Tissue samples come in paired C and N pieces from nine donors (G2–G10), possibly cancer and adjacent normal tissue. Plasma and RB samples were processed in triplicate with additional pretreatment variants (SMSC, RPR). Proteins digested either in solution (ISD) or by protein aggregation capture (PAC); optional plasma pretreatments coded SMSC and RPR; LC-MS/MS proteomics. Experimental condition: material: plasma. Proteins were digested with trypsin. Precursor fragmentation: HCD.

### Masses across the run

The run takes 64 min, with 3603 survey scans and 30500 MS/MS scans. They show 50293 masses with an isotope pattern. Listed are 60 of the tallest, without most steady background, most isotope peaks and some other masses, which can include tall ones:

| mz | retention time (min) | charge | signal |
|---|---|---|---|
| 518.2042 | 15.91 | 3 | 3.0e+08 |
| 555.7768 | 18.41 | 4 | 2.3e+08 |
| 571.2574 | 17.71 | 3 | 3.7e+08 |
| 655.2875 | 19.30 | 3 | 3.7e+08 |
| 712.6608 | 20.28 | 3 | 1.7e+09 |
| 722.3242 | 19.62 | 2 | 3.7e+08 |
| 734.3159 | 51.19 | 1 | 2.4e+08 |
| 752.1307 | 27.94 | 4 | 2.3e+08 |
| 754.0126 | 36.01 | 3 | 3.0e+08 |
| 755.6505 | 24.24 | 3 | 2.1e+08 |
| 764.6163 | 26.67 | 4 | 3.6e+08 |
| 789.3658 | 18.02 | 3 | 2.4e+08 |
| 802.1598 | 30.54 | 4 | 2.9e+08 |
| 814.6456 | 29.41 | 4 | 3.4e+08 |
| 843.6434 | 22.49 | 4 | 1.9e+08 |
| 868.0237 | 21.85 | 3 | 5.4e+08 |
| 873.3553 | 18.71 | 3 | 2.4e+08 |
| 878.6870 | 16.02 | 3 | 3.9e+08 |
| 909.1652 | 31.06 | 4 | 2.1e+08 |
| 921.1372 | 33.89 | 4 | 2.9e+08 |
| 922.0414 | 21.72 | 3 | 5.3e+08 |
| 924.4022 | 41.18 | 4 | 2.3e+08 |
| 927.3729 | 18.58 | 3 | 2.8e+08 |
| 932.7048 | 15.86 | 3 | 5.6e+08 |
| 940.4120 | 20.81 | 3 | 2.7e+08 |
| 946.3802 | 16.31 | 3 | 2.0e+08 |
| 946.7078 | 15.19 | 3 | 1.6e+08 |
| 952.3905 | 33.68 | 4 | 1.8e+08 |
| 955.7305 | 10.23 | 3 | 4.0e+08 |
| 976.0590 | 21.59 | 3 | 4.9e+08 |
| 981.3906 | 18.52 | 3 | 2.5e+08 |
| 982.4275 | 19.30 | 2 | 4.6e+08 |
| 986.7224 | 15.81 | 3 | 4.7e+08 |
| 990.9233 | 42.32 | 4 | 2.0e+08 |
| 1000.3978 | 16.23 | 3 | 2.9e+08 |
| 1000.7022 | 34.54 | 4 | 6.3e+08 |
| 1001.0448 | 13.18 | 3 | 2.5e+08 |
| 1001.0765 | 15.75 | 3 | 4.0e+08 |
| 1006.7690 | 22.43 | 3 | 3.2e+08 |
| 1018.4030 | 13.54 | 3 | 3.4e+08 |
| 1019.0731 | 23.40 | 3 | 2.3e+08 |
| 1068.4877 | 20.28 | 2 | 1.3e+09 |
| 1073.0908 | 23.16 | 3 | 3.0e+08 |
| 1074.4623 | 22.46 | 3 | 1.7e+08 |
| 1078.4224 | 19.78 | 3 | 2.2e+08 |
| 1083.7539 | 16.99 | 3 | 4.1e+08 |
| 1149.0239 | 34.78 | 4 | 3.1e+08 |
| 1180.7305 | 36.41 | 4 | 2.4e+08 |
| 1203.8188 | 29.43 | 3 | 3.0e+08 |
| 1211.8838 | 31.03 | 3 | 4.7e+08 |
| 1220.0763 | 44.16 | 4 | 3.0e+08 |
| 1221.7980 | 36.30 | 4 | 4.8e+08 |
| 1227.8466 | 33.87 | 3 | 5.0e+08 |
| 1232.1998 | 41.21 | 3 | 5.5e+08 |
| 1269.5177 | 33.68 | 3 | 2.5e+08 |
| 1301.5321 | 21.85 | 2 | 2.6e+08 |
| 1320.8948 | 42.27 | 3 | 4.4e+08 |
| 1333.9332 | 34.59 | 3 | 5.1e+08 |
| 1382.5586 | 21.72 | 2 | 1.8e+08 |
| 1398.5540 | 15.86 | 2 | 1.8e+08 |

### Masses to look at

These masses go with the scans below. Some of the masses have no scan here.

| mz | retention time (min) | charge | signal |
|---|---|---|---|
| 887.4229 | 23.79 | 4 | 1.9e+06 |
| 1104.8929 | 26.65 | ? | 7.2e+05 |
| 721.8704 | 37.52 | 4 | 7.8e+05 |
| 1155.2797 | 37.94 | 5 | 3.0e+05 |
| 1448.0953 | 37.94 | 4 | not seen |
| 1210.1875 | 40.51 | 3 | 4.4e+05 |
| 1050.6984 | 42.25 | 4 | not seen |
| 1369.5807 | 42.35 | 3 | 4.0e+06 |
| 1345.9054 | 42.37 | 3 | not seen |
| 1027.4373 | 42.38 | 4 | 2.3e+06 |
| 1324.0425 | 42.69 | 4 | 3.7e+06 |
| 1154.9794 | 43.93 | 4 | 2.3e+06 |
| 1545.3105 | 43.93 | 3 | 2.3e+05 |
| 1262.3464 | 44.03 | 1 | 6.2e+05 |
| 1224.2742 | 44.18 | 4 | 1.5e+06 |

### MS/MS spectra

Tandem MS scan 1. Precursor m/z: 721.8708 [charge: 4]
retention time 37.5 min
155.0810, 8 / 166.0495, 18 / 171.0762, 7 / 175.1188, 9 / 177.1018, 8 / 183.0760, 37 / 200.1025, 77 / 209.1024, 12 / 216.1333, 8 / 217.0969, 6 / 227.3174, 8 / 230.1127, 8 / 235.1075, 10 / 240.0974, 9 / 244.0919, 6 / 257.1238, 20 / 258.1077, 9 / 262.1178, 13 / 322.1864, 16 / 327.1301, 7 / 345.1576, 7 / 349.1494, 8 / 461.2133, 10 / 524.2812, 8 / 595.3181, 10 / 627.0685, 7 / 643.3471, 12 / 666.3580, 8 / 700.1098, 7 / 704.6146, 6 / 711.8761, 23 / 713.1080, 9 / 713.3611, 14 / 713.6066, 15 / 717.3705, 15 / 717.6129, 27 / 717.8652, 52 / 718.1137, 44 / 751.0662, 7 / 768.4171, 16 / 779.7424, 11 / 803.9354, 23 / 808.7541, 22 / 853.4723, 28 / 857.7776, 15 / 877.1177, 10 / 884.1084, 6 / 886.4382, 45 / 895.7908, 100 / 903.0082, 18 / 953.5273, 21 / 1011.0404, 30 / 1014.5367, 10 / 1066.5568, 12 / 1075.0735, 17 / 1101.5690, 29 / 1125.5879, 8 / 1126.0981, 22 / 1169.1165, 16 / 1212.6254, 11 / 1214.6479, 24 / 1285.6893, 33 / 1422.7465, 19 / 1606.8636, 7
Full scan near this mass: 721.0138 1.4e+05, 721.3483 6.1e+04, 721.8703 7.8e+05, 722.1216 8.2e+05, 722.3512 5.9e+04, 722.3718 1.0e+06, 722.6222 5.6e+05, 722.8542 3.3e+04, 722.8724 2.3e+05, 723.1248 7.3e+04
Peak identities: {"175.1188": "y1", "183.0760": "b2-17", "200.1025": "b2", "209.1024": "internal HA", "216.1333": "internal SK", "217.0969": "internal FS-18", "230.1127": "internal TQ", "235.1075": "internal FS", "240.0974": "b3-17", "244.0919": "internal QD", "257.1238": "b3", "262.1178": "internal GGF", "322.1864": "internal ALH", "349.1494": "internal GGFS", "461.2133": "b5", "524.2812": "y4", "595.3181": "y5", "643.3471": "y12(2+)", "666.3580": "y6", "711.8761": "y13(2+)", "717.3705": "precursor-18(4+)", "717.6129": "precursor-17(4+)", "717.8652": "precursor-17(4+) isotope", "718.1137": "precursor-17(4+) 2nd isotope", "768.4171": "y14(2+)", "779.7424": "y22(3+)", "803.9354": "y15(2+)", "808.7541": "y23(3+)", "853.4723": "y16(2+)", "857.7776": "y24(3+)", "886.4382": "y8", "895.7908": "y26(3+)", "903.0082": "y17(2+)", "953.5273": "y18(2+)", "1011.0404": "y19(2+)", "1014.5367": "y9", "1066.5568": "y20-17(2+)", "1075.0735": "y20(2+)", "1101.5690": "y10", "1125.5879": "y21(2+)", "1169.1165": "y22(2+)", "1212.6254": "y23(2+)", "1214.6479": "y11", "1285.6893": "y12", "1422.7465": "y13", "1606.8636": "y15"}
Possible sequences:
1) AQGGFSSTQDTVVALHALSKYGAATFTR 99%

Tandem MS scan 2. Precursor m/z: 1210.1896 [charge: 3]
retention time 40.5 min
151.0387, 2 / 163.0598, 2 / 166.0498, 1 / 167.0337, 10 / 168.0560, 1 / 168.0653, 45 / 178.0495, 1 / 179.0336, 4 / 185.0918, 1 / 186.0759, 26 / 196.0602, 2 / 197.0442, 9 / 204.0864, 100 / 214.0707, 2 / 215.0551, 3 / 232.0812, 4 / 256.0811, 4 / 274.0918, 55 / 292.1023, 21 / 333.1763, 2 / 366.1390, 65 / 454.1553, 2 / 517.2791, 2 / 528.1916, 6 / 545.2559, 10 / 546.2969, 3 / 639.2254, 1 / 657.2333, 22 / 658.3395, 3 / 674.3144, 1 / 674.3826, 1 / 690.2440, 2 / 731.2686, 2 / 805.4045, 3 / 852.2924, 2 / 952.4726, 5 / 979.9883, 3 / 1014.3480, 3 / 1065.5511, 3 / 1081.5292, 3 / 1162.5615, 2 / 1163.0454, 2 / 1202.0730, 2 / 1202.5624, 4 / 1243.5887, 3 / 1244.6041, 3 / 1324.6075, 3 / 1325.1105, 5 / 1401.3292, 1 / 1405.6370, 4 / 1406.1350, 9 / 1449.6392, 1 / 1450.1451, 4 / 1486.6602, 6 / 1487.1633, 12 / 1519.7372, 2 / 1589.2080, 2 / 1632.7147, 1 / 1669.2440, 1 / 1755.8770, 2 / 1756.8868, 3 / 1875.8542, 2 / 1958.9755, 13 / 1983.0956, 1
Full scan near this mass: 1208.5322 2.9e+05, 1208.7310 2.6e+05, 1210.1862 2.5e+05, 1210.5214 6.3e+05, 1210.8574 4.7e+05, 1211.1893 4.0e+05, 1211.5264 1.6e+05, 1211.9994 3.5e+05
Peak identities: {"168.0653": "ox HexNAc-2H2O", "186.0759": "ox HexNAc-H2O", "204.0864": "ox HexNAc", "274.0918": "ox NeuAc-H2O", "292.1023": "ox NeuAc", "333.1763": "y3", "366.1390": "ox HexHexNAc", "528.1916": "ox Hex2HexNAc", "545.2559": "y5", "657.2333": "ox HexHexNAcNeuAc", "658.3395": "y6", "674.3144": "b7-17", "805.4045": "y7", "952.4726": "y8", "979.9883": "Y1(2+)", "1065.5511": "y9", "1081.5292": "b10-17", "1162.5615": "Y3(2+)", "1243.5887": "Y4(2+)", "1324.6075": "Y5(2+)", "1325.1105": "Y5(2+) isotope", "1755.8770": "Y0", "1756.8868": "Y0 isotope", "1958.9755": "Y1"}
Possible sequences:
1) YLGN[+1872.6505]ATAIFFLPDEGK 90%

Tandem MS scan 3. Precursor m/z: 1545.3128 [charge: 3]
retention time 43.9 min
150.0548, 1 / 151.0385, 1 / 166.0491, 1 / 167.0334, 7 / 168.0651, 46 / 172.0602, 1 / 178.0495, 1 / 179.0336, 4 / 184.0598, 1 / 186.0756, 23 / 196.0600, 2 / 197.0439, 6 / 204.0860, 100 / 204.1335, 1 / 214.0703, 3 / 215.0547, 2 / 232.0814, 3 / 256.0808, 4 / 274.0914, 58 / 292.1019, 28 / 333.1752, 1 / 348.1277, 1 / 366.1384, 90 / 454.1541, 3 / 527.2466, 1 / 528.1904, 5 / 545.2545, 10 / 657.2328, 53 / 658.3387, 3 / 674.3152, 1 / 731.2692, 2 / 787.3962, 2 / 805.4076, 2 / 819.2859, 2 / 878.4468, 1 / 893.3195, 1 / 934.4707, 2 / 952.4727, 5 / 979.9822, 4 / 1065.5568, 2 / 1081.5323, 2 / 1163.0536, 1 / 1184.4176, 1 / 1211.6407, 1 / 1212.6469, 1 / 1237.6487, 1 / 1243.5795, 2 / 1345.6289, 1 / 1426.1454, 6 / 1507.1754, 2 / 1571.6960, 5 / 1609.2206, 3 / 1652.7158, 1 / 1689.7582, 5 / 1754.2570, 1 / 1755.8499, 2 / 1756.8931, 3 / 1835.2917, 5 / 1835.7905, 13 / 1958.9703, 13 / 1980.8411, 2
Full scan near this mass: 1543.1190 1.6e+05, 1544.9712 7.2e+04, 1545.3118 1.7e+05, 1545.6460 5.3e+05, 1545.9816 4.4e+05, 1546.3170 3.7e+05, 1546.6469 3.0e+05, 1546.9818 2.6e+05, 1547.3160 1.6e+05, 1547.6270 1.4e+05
Peak identities: {"168.0651": "ox HexNAc-2H2O", "186.0756": "ox HexNAc-H2O", "204.0860": "ox HexNAc", "204.1335": "y2", "274.0914": "ox NeuAc-H2O", "292.1019": "ox NeuAc", "333.1752": "y3", "366.1384": "ox HexHexNAc", "527.2466": "y5-18", "528.1904": "ox Hex2HexNAc", "545.2545": "y5", "657.2328": "ox HexHexNAcNeuAc", "658.3387": "y6", "674.3152": "b7-17", "787.3962": "b8-17", "805.4076": "y7", "878.4468": "Y0(2+)", "934.4707": "b9-17", "952.4727": "y8", "979.9822": "Y1(2+)", "1065.5568": "y9", "1081.5323": "b10-17", "1211.6407": "b11", "1212.6469": "b11 isotope", "1237.6487": "y11", "1243.5795": "Y4(2+)", "1958.9703": "Y1"}
Possible sequences:
1) YLGNATAIFFLPDEGK, glycosylated (about 2878 Da of glycan, composition uncertain) 90%

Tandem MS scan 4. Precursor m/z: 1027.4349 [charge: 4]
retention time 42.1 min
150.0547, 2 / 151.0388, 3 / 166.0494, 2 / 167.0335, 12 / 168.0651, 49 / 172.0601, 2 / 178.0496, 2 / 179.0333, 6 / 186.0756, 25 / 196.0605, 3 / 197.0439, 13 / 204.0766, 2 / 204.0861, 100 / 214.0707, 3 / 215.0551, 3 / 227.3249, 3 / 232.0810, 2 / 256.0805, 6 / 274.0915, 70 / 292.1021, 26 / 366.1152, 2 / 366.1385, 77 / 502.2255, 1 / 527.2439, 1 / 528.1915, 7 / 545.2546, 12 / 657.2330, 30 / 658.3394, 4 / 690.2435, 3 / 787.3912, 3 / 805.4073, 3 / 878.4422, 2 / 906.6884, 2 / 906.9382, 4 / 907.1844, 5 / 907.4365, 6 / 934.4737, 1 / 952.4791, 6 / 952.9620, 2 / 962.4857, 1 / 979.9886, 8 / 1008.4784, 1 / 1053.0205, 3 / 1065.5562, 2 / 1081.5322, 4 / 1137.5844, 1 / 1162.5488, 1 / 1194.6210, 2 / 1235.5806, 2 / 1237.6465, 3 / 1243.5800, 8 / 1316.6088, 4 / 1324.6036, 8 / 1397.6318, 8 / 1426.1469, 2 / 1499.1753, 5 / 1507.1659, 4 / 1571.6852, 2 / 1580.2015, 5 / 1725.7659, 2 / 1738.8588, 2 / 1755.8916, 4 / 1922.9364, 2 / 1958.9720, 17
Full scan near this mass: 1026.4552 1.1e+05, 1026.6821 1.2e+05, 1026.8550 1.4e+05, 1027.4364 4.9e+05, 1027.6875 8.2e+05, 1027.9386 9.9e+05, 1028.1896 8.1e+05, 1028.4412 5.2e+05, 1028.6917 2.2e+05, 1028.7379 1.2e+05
Peak identities: {"168.0651": "ox HexNAc-2H2O", "186.0756": "ox HexNAc-H2O", "204.0861": "ox HexNAc", "274.0915": "ox NeuAc-H2O", "292.1021": "ox NeuAc", "366.1385": "ox HexHexNAc", "502.2255": "b5-17", "527.2439": "y5-18", "528.1915": "ox Hex2HexNAc", "545.2546": "y5", "657.2330": "ox HexHexNAcNeuAc", "658.3394": "y6", "787.3912": "b8-17", "805.4073": "y7", "878.4422": "Y0(2+)", "934.4737": "b9-17", "952.4791": "y8", "979.9886": "Y1(2+)", "1053.0205": "Y1+Fuc(2+)", "1065.5562": "y9", "1081.5322": "b10-17", "1162.5488": "Y3(2+)", "1194.6210": "b11-17", "1237.6465": "y11", "1243.5800": "Y4(2+)", "1324.6036": "Y5(2+)", "1755.8916": "Y0", "1958.9720": "Y1"}
Possible sequences:
1) YLGN[+2350.8304]ATAIFFLPDEGK 90%

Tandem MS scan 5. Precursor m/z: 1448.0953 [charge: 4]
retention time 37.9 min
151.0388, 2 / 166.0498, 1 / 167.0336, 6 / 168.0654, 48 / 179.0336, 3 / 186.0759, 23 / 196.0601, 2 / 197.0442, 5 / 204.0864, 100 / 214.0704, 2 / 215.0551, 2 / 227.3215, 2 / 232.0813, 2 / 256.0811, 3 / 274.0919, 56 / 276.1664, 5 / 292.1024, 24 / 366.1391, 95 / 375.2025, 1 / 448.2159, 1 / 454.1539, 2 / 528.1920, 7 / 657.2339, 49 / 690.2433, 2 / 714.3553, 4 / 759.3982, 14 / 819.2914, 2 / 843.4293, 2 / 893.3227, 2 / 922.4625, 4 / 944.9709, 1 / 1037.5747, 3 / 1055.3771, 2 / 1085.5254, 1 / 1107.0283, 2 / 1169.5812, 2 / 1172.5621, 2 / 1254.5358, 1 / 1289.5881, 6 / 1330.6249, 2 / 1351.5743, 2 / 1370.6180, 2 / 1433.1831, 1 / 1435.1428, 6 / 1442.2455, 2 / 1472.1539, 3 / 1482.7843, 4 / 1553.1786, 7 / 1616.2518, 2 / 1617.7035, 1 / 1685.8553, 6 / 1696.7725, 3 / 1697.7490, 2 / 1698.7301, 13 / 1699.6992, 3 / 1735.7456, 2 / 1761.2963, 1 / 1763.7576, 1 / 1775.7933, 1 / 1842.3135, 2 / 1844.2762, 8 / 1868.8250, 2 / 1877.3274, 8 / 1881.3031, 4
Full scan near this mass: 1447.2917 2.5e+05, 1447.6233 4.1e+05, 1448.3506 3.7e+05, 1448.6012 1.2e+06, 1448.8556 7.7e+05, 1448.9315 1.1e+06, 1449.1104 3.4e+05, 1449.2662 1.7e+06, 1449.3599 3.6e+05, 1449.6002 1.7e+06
Peak identities: -
Possible sequences: none found

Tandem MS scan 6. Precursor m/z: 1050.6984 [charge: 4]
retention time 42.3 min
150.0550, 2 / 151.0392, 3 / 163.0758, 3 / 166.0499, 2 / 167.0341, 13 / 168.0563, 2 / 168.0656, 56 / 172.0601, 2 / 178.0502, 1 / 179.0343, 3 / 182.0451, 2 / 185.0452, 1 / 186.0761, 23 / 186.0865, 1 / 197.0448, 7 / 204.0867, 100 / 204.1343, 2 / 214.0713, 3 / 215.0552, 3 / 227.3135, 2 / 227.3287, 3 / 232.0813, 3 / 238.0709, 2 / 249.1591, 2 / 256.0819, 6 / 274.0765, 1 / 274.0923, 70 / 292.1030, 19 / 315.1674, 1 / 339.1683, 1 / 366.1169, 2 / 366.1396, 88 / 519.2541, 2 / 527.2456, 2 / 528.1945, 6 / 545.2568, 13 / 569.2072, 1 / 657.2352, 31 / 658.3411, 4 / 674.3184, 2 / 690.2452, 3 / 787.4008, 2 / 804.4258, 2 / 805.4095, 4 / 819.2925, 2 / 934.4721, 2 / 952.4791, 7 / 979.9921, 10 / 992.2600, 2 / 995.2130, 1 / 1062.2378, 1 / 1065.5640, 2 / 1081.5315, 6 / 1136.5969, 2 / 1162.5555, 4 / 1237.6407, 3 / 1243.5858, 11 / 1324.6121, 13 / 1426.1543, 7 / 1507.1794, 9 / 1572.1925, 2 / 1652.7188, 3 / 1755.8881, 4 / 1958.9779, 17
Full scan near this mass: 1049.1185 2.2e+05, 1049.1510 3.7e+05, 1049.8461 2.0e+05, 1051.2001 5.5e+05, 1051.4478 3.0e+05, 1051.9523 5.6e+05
Peak identities: {"168.0656": "ox HexNAc-2H2O", "186.0761": "ox HexNAc-H2O", "186.0865": "internal NA", "204.0867": "ox HexNAc", "204.1343": "y2", "249.1591": "a2", "315.1674": "y3-18", "366.1396": "ox HexHexNAc", "519.2541": "b5", "527.2456": "y5-18", "528.1945": "ox Hex2HexNAc", "545.2568": "y5", "658.3411": "y6", "674.3184": "b7-17", "787.4008": "b8-17", "804.4258": "b8", "805.4095": "y7", "934.4721": "b9-17", "952.4791": "y8", "979.9921": "Y1(2+)", "1065.5640": "y9", "1081.5315": "b10-17", "1136.5969": "y10", "1162.5555": "Y3(2+)", "1237.6407": "y11", "1243.5858": "Y4(2+)", "1324.6121": "Y5(2+)", "1755.8881": "Y0", "1958.9779": "Y1"}
Possible sequences:
1) YLGNATAIFFLPDEGK, glycosylated (about 2442 Da of glycan, composition uncertain), taking the precursor as the M+2 isotope peak 90%

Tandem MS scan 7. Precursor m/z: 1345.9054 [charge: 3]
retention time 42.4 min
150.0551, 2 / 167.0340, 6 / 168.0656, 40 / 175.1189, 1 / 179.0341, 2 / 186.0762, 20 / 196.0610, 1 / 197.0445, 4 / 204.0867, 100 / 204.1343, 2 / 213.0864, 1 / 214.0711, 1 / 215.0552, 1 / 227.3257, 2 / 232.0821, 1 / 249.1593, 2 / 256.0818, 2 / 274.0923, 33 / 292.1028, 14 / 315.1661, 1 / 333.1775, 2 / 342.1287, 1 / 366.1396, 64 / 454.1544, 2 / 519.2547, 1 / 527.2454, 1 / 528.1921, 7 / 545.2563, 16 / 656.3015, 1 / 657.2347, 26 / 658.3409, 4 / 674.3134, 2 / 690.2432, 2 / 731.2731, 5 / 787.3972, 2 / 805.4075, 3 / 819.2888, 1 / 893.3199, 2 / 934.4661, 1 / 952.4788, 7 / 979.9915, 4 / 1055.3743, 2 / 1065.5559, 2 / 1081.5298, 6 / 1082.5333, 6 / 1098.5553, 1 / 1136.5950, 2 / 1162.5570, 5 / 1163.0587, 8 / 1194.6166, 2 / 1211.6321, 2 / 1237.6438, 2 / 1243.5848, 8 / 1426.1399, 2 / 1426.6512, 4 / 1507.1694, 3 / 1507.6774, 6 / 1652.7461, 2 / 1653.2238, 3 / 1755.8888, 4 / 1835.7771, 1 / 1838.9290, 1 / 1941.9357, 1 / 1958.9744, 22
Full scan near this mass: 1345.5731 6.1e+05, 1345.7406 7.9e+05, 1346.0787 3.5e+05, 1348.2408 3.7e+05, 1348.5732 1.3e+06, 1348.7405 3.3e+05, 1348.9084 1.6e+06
Peak identities: {"168.0656": "ox HexNAc-2H2O", "186.0762": "ox HexNAc-H2O", "204.0867": "ox HexNAc", "204.1343": "y2", "213.0864": "internal PD", "249.1593": "a2", "274.0923": "ox NeuAc-H2O", "292.1028": "ox NeuAc", "315.1661": "y3-18", "333.1775": "y3", "342.1287": "internal PDE", "366.1396": "ox HexHexNAc", "519.2547": "b5", "527.2454": "y5-18", "528.1921": "ox Hex2HexNAc", "545.2563": "y5", "657.2347": "ox HexHexNAcNeuAc", "658.3409": "y6", "674.3134": "b7-17", "787.3972": "b8-17", "805.4075": "y7", "934.4661": "b9-17", "952.4788": "y8", "979.9915": "Y1(2+)", "1065.5559": "y9", "1081.5298": "b10-17", "1082.5333": "b10-17 isotope", "1098.5553": "b10", "1136.5950": "y10", "1162.5570": "Y3(2+)", "1163.0587": "Y3(2+) isotope", "1194.6166": "b11-17", "1211.6321": "b11", "1237.6438": "y11", "1243.5848": "Y4(2+)", "1755.8888": "Y0", "1958.9744": "Y1"}
Possible sequences:
1) YLGN[+2278.8092]ATAIFFLPDEGK at M+1 90%

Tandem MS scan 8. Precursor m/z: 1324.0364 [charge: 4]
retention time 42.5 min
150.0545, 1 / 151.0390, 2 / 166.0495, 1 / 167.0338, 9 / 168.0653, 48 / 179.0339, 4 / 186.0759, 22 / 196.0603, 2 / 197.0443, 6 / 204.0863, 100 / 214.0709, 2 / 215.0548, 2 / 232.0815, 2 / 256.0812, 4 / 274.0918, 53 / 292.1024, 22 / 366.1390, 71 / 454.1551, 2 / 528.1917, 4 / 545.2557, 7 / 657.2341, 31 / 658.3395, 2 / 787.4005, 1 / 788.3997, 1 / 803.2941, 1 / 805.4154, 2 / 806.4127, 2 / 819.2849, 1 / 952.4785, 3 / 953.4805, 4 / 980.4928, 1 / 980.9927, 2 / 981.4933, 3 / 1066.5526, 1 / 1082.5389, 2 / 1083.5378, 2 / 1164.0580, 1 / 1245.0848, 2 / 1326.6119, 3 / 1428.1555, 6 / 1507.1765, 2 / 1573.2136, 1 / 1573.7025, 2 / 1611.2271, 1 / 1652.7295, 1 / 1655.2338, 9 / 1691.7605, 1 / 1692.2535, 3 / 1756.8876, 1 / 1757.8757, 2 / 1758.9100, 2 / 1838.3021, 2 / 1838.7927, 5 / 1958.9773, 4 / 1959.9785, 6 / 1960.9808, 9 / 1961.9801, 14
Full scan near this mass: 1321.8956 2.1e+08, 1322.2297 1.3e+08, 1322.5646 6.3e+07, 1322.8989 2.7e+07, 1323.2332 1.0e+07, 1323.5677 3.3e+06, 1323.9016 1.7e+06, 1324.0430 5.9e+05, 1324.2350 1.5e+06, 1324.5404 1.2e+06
Peak identities: -
Possible sequences: none found

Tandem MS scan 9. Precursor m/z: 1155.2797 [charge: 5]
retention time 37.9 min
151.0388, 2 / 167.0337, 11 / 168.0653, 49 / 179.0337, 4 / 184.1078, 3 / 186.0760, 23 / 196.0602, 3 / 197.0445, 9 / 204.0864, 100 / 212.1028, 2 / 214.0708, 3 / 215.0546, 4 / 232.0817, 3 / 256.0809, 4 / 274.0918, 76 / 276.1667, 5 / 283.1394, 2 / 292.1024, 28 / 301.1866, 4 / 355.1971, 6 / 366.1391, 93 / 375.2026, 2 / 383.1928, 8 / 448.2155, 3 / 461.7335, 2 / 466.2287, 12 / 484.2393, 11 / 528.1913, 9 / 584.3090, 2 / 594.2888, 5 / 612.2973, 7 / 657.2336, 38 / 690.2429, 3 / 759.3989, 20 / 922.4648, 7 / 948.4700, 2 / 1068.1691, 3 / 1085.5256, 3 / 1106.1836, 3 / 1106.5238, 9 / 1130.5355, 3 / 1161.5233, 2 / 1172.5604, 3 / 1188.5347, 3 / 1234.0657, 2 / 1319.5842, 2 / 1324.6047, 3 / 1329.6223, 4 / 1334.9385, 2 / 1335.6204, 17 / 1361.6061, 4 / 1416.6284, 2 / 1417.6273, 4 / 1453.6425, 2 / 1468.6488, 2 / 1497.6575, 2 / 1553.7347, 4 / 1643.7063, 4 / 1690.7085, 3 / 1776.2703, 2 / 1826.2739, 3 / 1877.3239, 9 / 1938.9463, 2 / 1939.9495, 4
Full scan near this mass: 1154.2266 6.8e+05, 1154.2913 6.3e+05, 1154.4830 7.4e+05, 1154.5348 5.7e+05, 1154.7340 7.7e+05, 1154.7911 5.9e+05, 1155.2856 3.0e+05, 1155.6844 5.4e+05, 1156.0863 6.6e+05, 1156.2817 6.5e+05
Peak identities: {"168.0653": "ox HexNAc-2H2O", "186.0760": "ox HexNAc-H2O", "204.0864": "ox HexNAc", "274.0918": "ox NeuAc-H2O", "276.1667": "y2", "292.1024": "ox NeuAc", "366.1391": "ox HexHexNAc", "375.2026": "b3", "448.2155": "y4", "461.7335": "y8(2+)", "484.2393": "internal PLTGD", "528.1913": "ox Hex2HexNAc", "657.2336": "ox HexHexNAcNeuAc", "759.3989": "y7", "922.4648": "y8", "1085.5256": "y9", "1172.5604": "y10", "1319.5842": "Y2(3+)", "1324.6047": "b12", "1877.3239": "Y1(2+)"}
Possible sequences:
1) QVFPGLNYC[+57.0215]TSGAYSNASSTDSASYYPLTGDTR, glycosylated (about 2222 Da of glycan, composition uncertain) 90%

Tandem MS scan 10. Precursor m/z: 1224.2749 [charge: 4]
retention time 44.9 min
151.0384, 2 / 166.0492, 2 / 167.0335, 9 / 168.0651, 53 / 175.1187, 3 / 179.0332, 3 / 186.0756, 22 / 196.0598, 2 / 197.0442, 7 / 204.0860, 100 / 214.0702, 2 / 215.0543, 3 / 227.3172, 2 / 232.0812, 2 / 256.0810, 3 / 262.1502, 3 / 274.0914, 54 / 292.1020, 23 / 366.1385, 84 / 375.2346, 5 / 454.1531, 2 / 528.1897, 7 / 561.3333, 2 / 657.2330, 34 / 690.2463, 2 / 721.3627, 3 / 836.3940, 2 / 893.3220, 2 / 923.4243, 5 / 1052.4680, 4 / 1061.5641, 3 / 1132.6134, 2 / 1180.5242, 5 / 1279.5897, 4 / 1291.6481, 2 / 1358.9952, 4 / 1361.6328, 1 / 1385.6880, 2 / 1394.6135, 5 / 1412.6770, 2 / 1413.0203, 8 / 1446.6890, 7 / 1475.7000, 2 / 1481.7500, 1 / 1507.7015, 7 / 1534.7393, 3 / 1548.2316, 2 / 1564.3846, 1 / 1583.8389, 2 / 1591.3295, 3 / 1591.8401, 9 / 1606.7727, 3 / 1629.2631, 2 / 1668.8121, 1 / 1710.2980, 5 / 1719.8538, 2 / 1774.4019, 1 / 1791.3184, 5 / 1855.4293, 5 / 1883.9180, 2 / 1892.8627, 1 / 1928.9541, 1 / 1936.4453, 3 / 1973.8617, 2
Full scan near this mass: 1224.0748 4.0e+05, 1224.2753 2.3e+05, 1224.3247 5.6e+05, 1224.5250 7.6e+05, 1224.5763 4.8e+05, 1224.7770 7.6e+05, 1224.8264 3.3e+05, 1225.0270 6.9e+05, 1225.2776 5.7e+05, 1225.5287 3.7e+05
Peak identities: {"168.0651": "ox HexNAc-2H2O", "175.1187": "y1", "186.0756": "ox HexNAc-H2O", "204.0860": "ox HexNAc", "262.1502": "y2", "274.0914": "ox NeuAc-H2O", "292.1020": "ox NeuAc", "366.1385": "ox HexHexNAc", "375.2346": "y3", "528.1897": "ox Hex2HexNAc", "561.3333": "y5", "657.2330": "ox HexHexNAcNeuAc", "721.3627": "y6", "836.3940": "y7", "923.4243": "y8", "1052.4680": "y9", "1180.5242": "y10", "1279.5897": "y11", "1394.6135": "y12", "1446.6890": "Y1(2+)", "1507.7015": "y13", "1548.2316": "Y2(2+)", "1606.7727": "y14", "1629.2631": "Y3(2+)", "1710.2980": "Y4(2+)", "1719.8538": "y15", "1791.3184": "Y5(2+)"}
Possible sequences:
1) VEN[+2204.7724]TTVYYLVLDVQESDC[+57.0215]SVLSR 90%

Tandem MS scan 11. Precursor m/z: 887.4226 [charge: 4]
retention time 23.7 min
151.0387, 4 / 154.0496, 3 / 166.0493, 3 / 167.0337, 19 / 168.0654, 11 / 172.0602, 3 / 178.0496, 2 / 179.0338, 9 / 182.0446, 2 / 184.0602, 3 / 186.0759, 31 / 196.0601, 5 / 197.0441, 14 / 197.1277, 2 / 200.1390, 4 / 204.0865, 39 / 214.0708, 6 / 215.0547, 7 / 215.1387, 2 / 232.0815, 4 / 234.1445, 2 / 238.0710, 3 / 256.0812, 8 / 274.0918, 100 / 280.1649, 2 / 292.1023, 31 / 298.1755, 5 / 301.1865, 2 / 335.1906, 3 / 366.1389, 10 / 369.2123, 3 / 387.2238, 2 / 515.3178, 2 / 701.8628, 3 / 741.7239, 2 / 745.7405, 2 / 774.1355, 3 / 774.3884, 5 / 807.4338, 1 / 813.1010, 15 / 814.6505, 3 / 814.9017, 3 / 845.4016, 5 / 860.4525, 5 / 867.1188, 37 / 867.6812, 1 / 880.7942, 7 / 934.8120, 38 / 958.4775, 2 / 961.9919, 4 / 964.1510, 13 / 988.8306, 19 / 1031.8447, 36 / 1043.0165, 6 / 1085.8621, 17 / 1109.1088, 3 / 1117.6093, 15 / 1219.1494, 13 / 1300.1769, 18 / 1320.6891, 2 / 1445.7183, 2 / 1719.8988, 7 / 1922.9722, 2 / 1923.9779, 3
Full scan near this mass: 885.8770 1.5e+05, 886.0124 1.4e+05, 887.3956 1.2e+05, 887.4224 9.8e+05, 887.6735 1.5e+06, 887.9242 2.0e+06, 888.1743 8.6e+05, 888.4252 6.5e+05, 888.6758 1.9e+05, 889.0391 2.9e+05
Peak identities: -
Possible sequences: not identified

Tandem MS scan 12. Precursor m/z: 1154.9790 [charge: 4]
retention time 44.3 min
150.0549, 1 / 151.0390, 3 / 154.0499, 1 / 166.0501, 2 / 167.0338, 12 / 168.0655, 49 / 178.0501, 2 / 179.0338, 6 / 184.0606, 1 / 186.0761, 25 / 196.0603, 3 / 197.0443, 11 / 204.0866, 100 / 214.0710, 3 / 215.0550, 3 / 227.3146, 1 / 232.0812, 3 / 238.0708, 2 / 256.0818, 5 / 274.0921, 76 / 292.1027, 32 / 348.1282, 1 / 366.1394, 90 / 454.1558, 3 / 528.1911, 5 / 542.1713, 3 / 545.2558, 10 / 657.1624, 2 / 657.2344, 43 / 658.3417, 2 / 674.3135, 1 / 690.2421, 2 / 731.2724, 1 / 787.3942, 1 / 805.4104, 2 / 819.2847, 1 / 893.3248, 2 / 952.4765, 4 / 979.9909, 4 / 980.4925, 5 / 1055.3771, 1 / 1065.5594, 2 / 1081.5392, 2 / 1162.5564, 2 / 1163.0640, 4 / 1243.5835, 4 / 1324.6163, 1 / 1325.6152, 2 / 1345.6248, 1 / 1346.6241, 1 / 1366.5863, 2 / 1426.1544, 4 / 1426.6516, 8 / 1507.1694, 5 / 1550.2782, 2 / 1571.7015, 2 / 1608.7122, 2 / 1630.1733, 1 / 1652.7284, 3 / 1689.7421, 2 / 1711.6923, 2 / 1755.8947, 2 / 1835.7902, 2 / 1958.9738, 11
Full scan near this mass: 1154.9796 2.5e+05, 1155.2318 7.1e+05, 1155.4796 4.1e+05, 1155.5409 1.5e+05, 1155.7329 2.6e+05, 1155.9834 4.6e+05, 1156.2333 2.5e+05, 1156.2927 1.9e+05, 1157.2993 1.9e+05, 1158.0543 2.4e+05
Peak identities: {"168.0655": "ox HexNAc-2H2O", "186.0761": "ox HexNAc-H2O", "204.0866": "ox HexNAc", "274.0921": "ox NeuAc-H2O", "292.1027": "ox NeuAc", "366.1394": "ox HexHexNAc", "528.1911": "ox Hex2HexNAc", "545.2558": "y5", "657.2344": "ox HexHexNAcNeuAc", "658.3417": "y6", "674.3135": "b7-17", "787.3942": "b8-17", "805.4104": "y7", "952.4765": "y8", "979.9909": "Y1(2+)", "980.4925": "Y1(2+) isotope", "1065.5594": "y9", "1081.5392": "b10-17", "1162.5564": "Y3(2+)", "1163.0640": "Y3(2+) isotope", "1243.5835": "Y4(2+)", "1324.6163": "Y5(2+)", "1755.8947": "Y0", "1958.9738": "Y1"}
Possible sequences:
1) YLGN[+2861.0001]ATAIFFLPDEGK 90%

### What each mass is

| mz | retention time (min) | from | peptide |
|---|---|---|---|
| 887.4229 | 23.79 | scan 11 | unlabelled |
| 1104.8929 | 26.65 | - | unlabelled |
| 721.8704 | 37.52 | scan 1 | AQGGFSSTQDTVVALHALSKYGAATFTR |
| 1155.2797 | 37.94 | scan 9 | QVFPGLNYC[+57.0215]TSGAYSNASSTDSASYYPLTGDTR, glycosylated (about 2222 Da of glycan, composition uncertain) |
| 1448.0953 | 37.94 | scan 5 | unlabelled |
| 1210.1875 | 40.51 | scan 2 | YLGN[+1872.6505]ATAIFFLPDEGK |
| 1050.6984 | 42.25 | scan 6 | YLGNATAIFFLPDEGK, glycosylated (about 2442 Da of glycan, composition uncertain), taking the precursor as the M+2 isotope peak |
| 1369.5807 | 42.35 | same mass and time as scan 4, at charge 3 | YLGN[+2350.8304]ATAIFFLPDEGK |
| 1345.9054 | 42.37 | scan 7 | YLGN[+2278.8092]ATAIFFLPDEGK at M+1 |
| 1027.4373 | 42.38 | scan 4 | YLGN[+2350.8304]ATAIFFLPDEGK |
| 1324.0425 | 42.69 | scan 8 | unlabelled |
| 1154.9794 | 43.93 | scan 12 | YLGN[+2861.0001]ATAIFFLPDEGK |
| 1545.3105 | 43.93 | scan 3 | YLGNATAIFFLPDEGK with an N-glycan of about 2878 Da, composition not settled |
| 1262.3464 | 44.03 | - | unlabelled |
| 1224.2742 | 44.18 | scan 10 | VEN[+2204.7724]TTVYYLVLDVQESDC[+57.0215]SVLSR |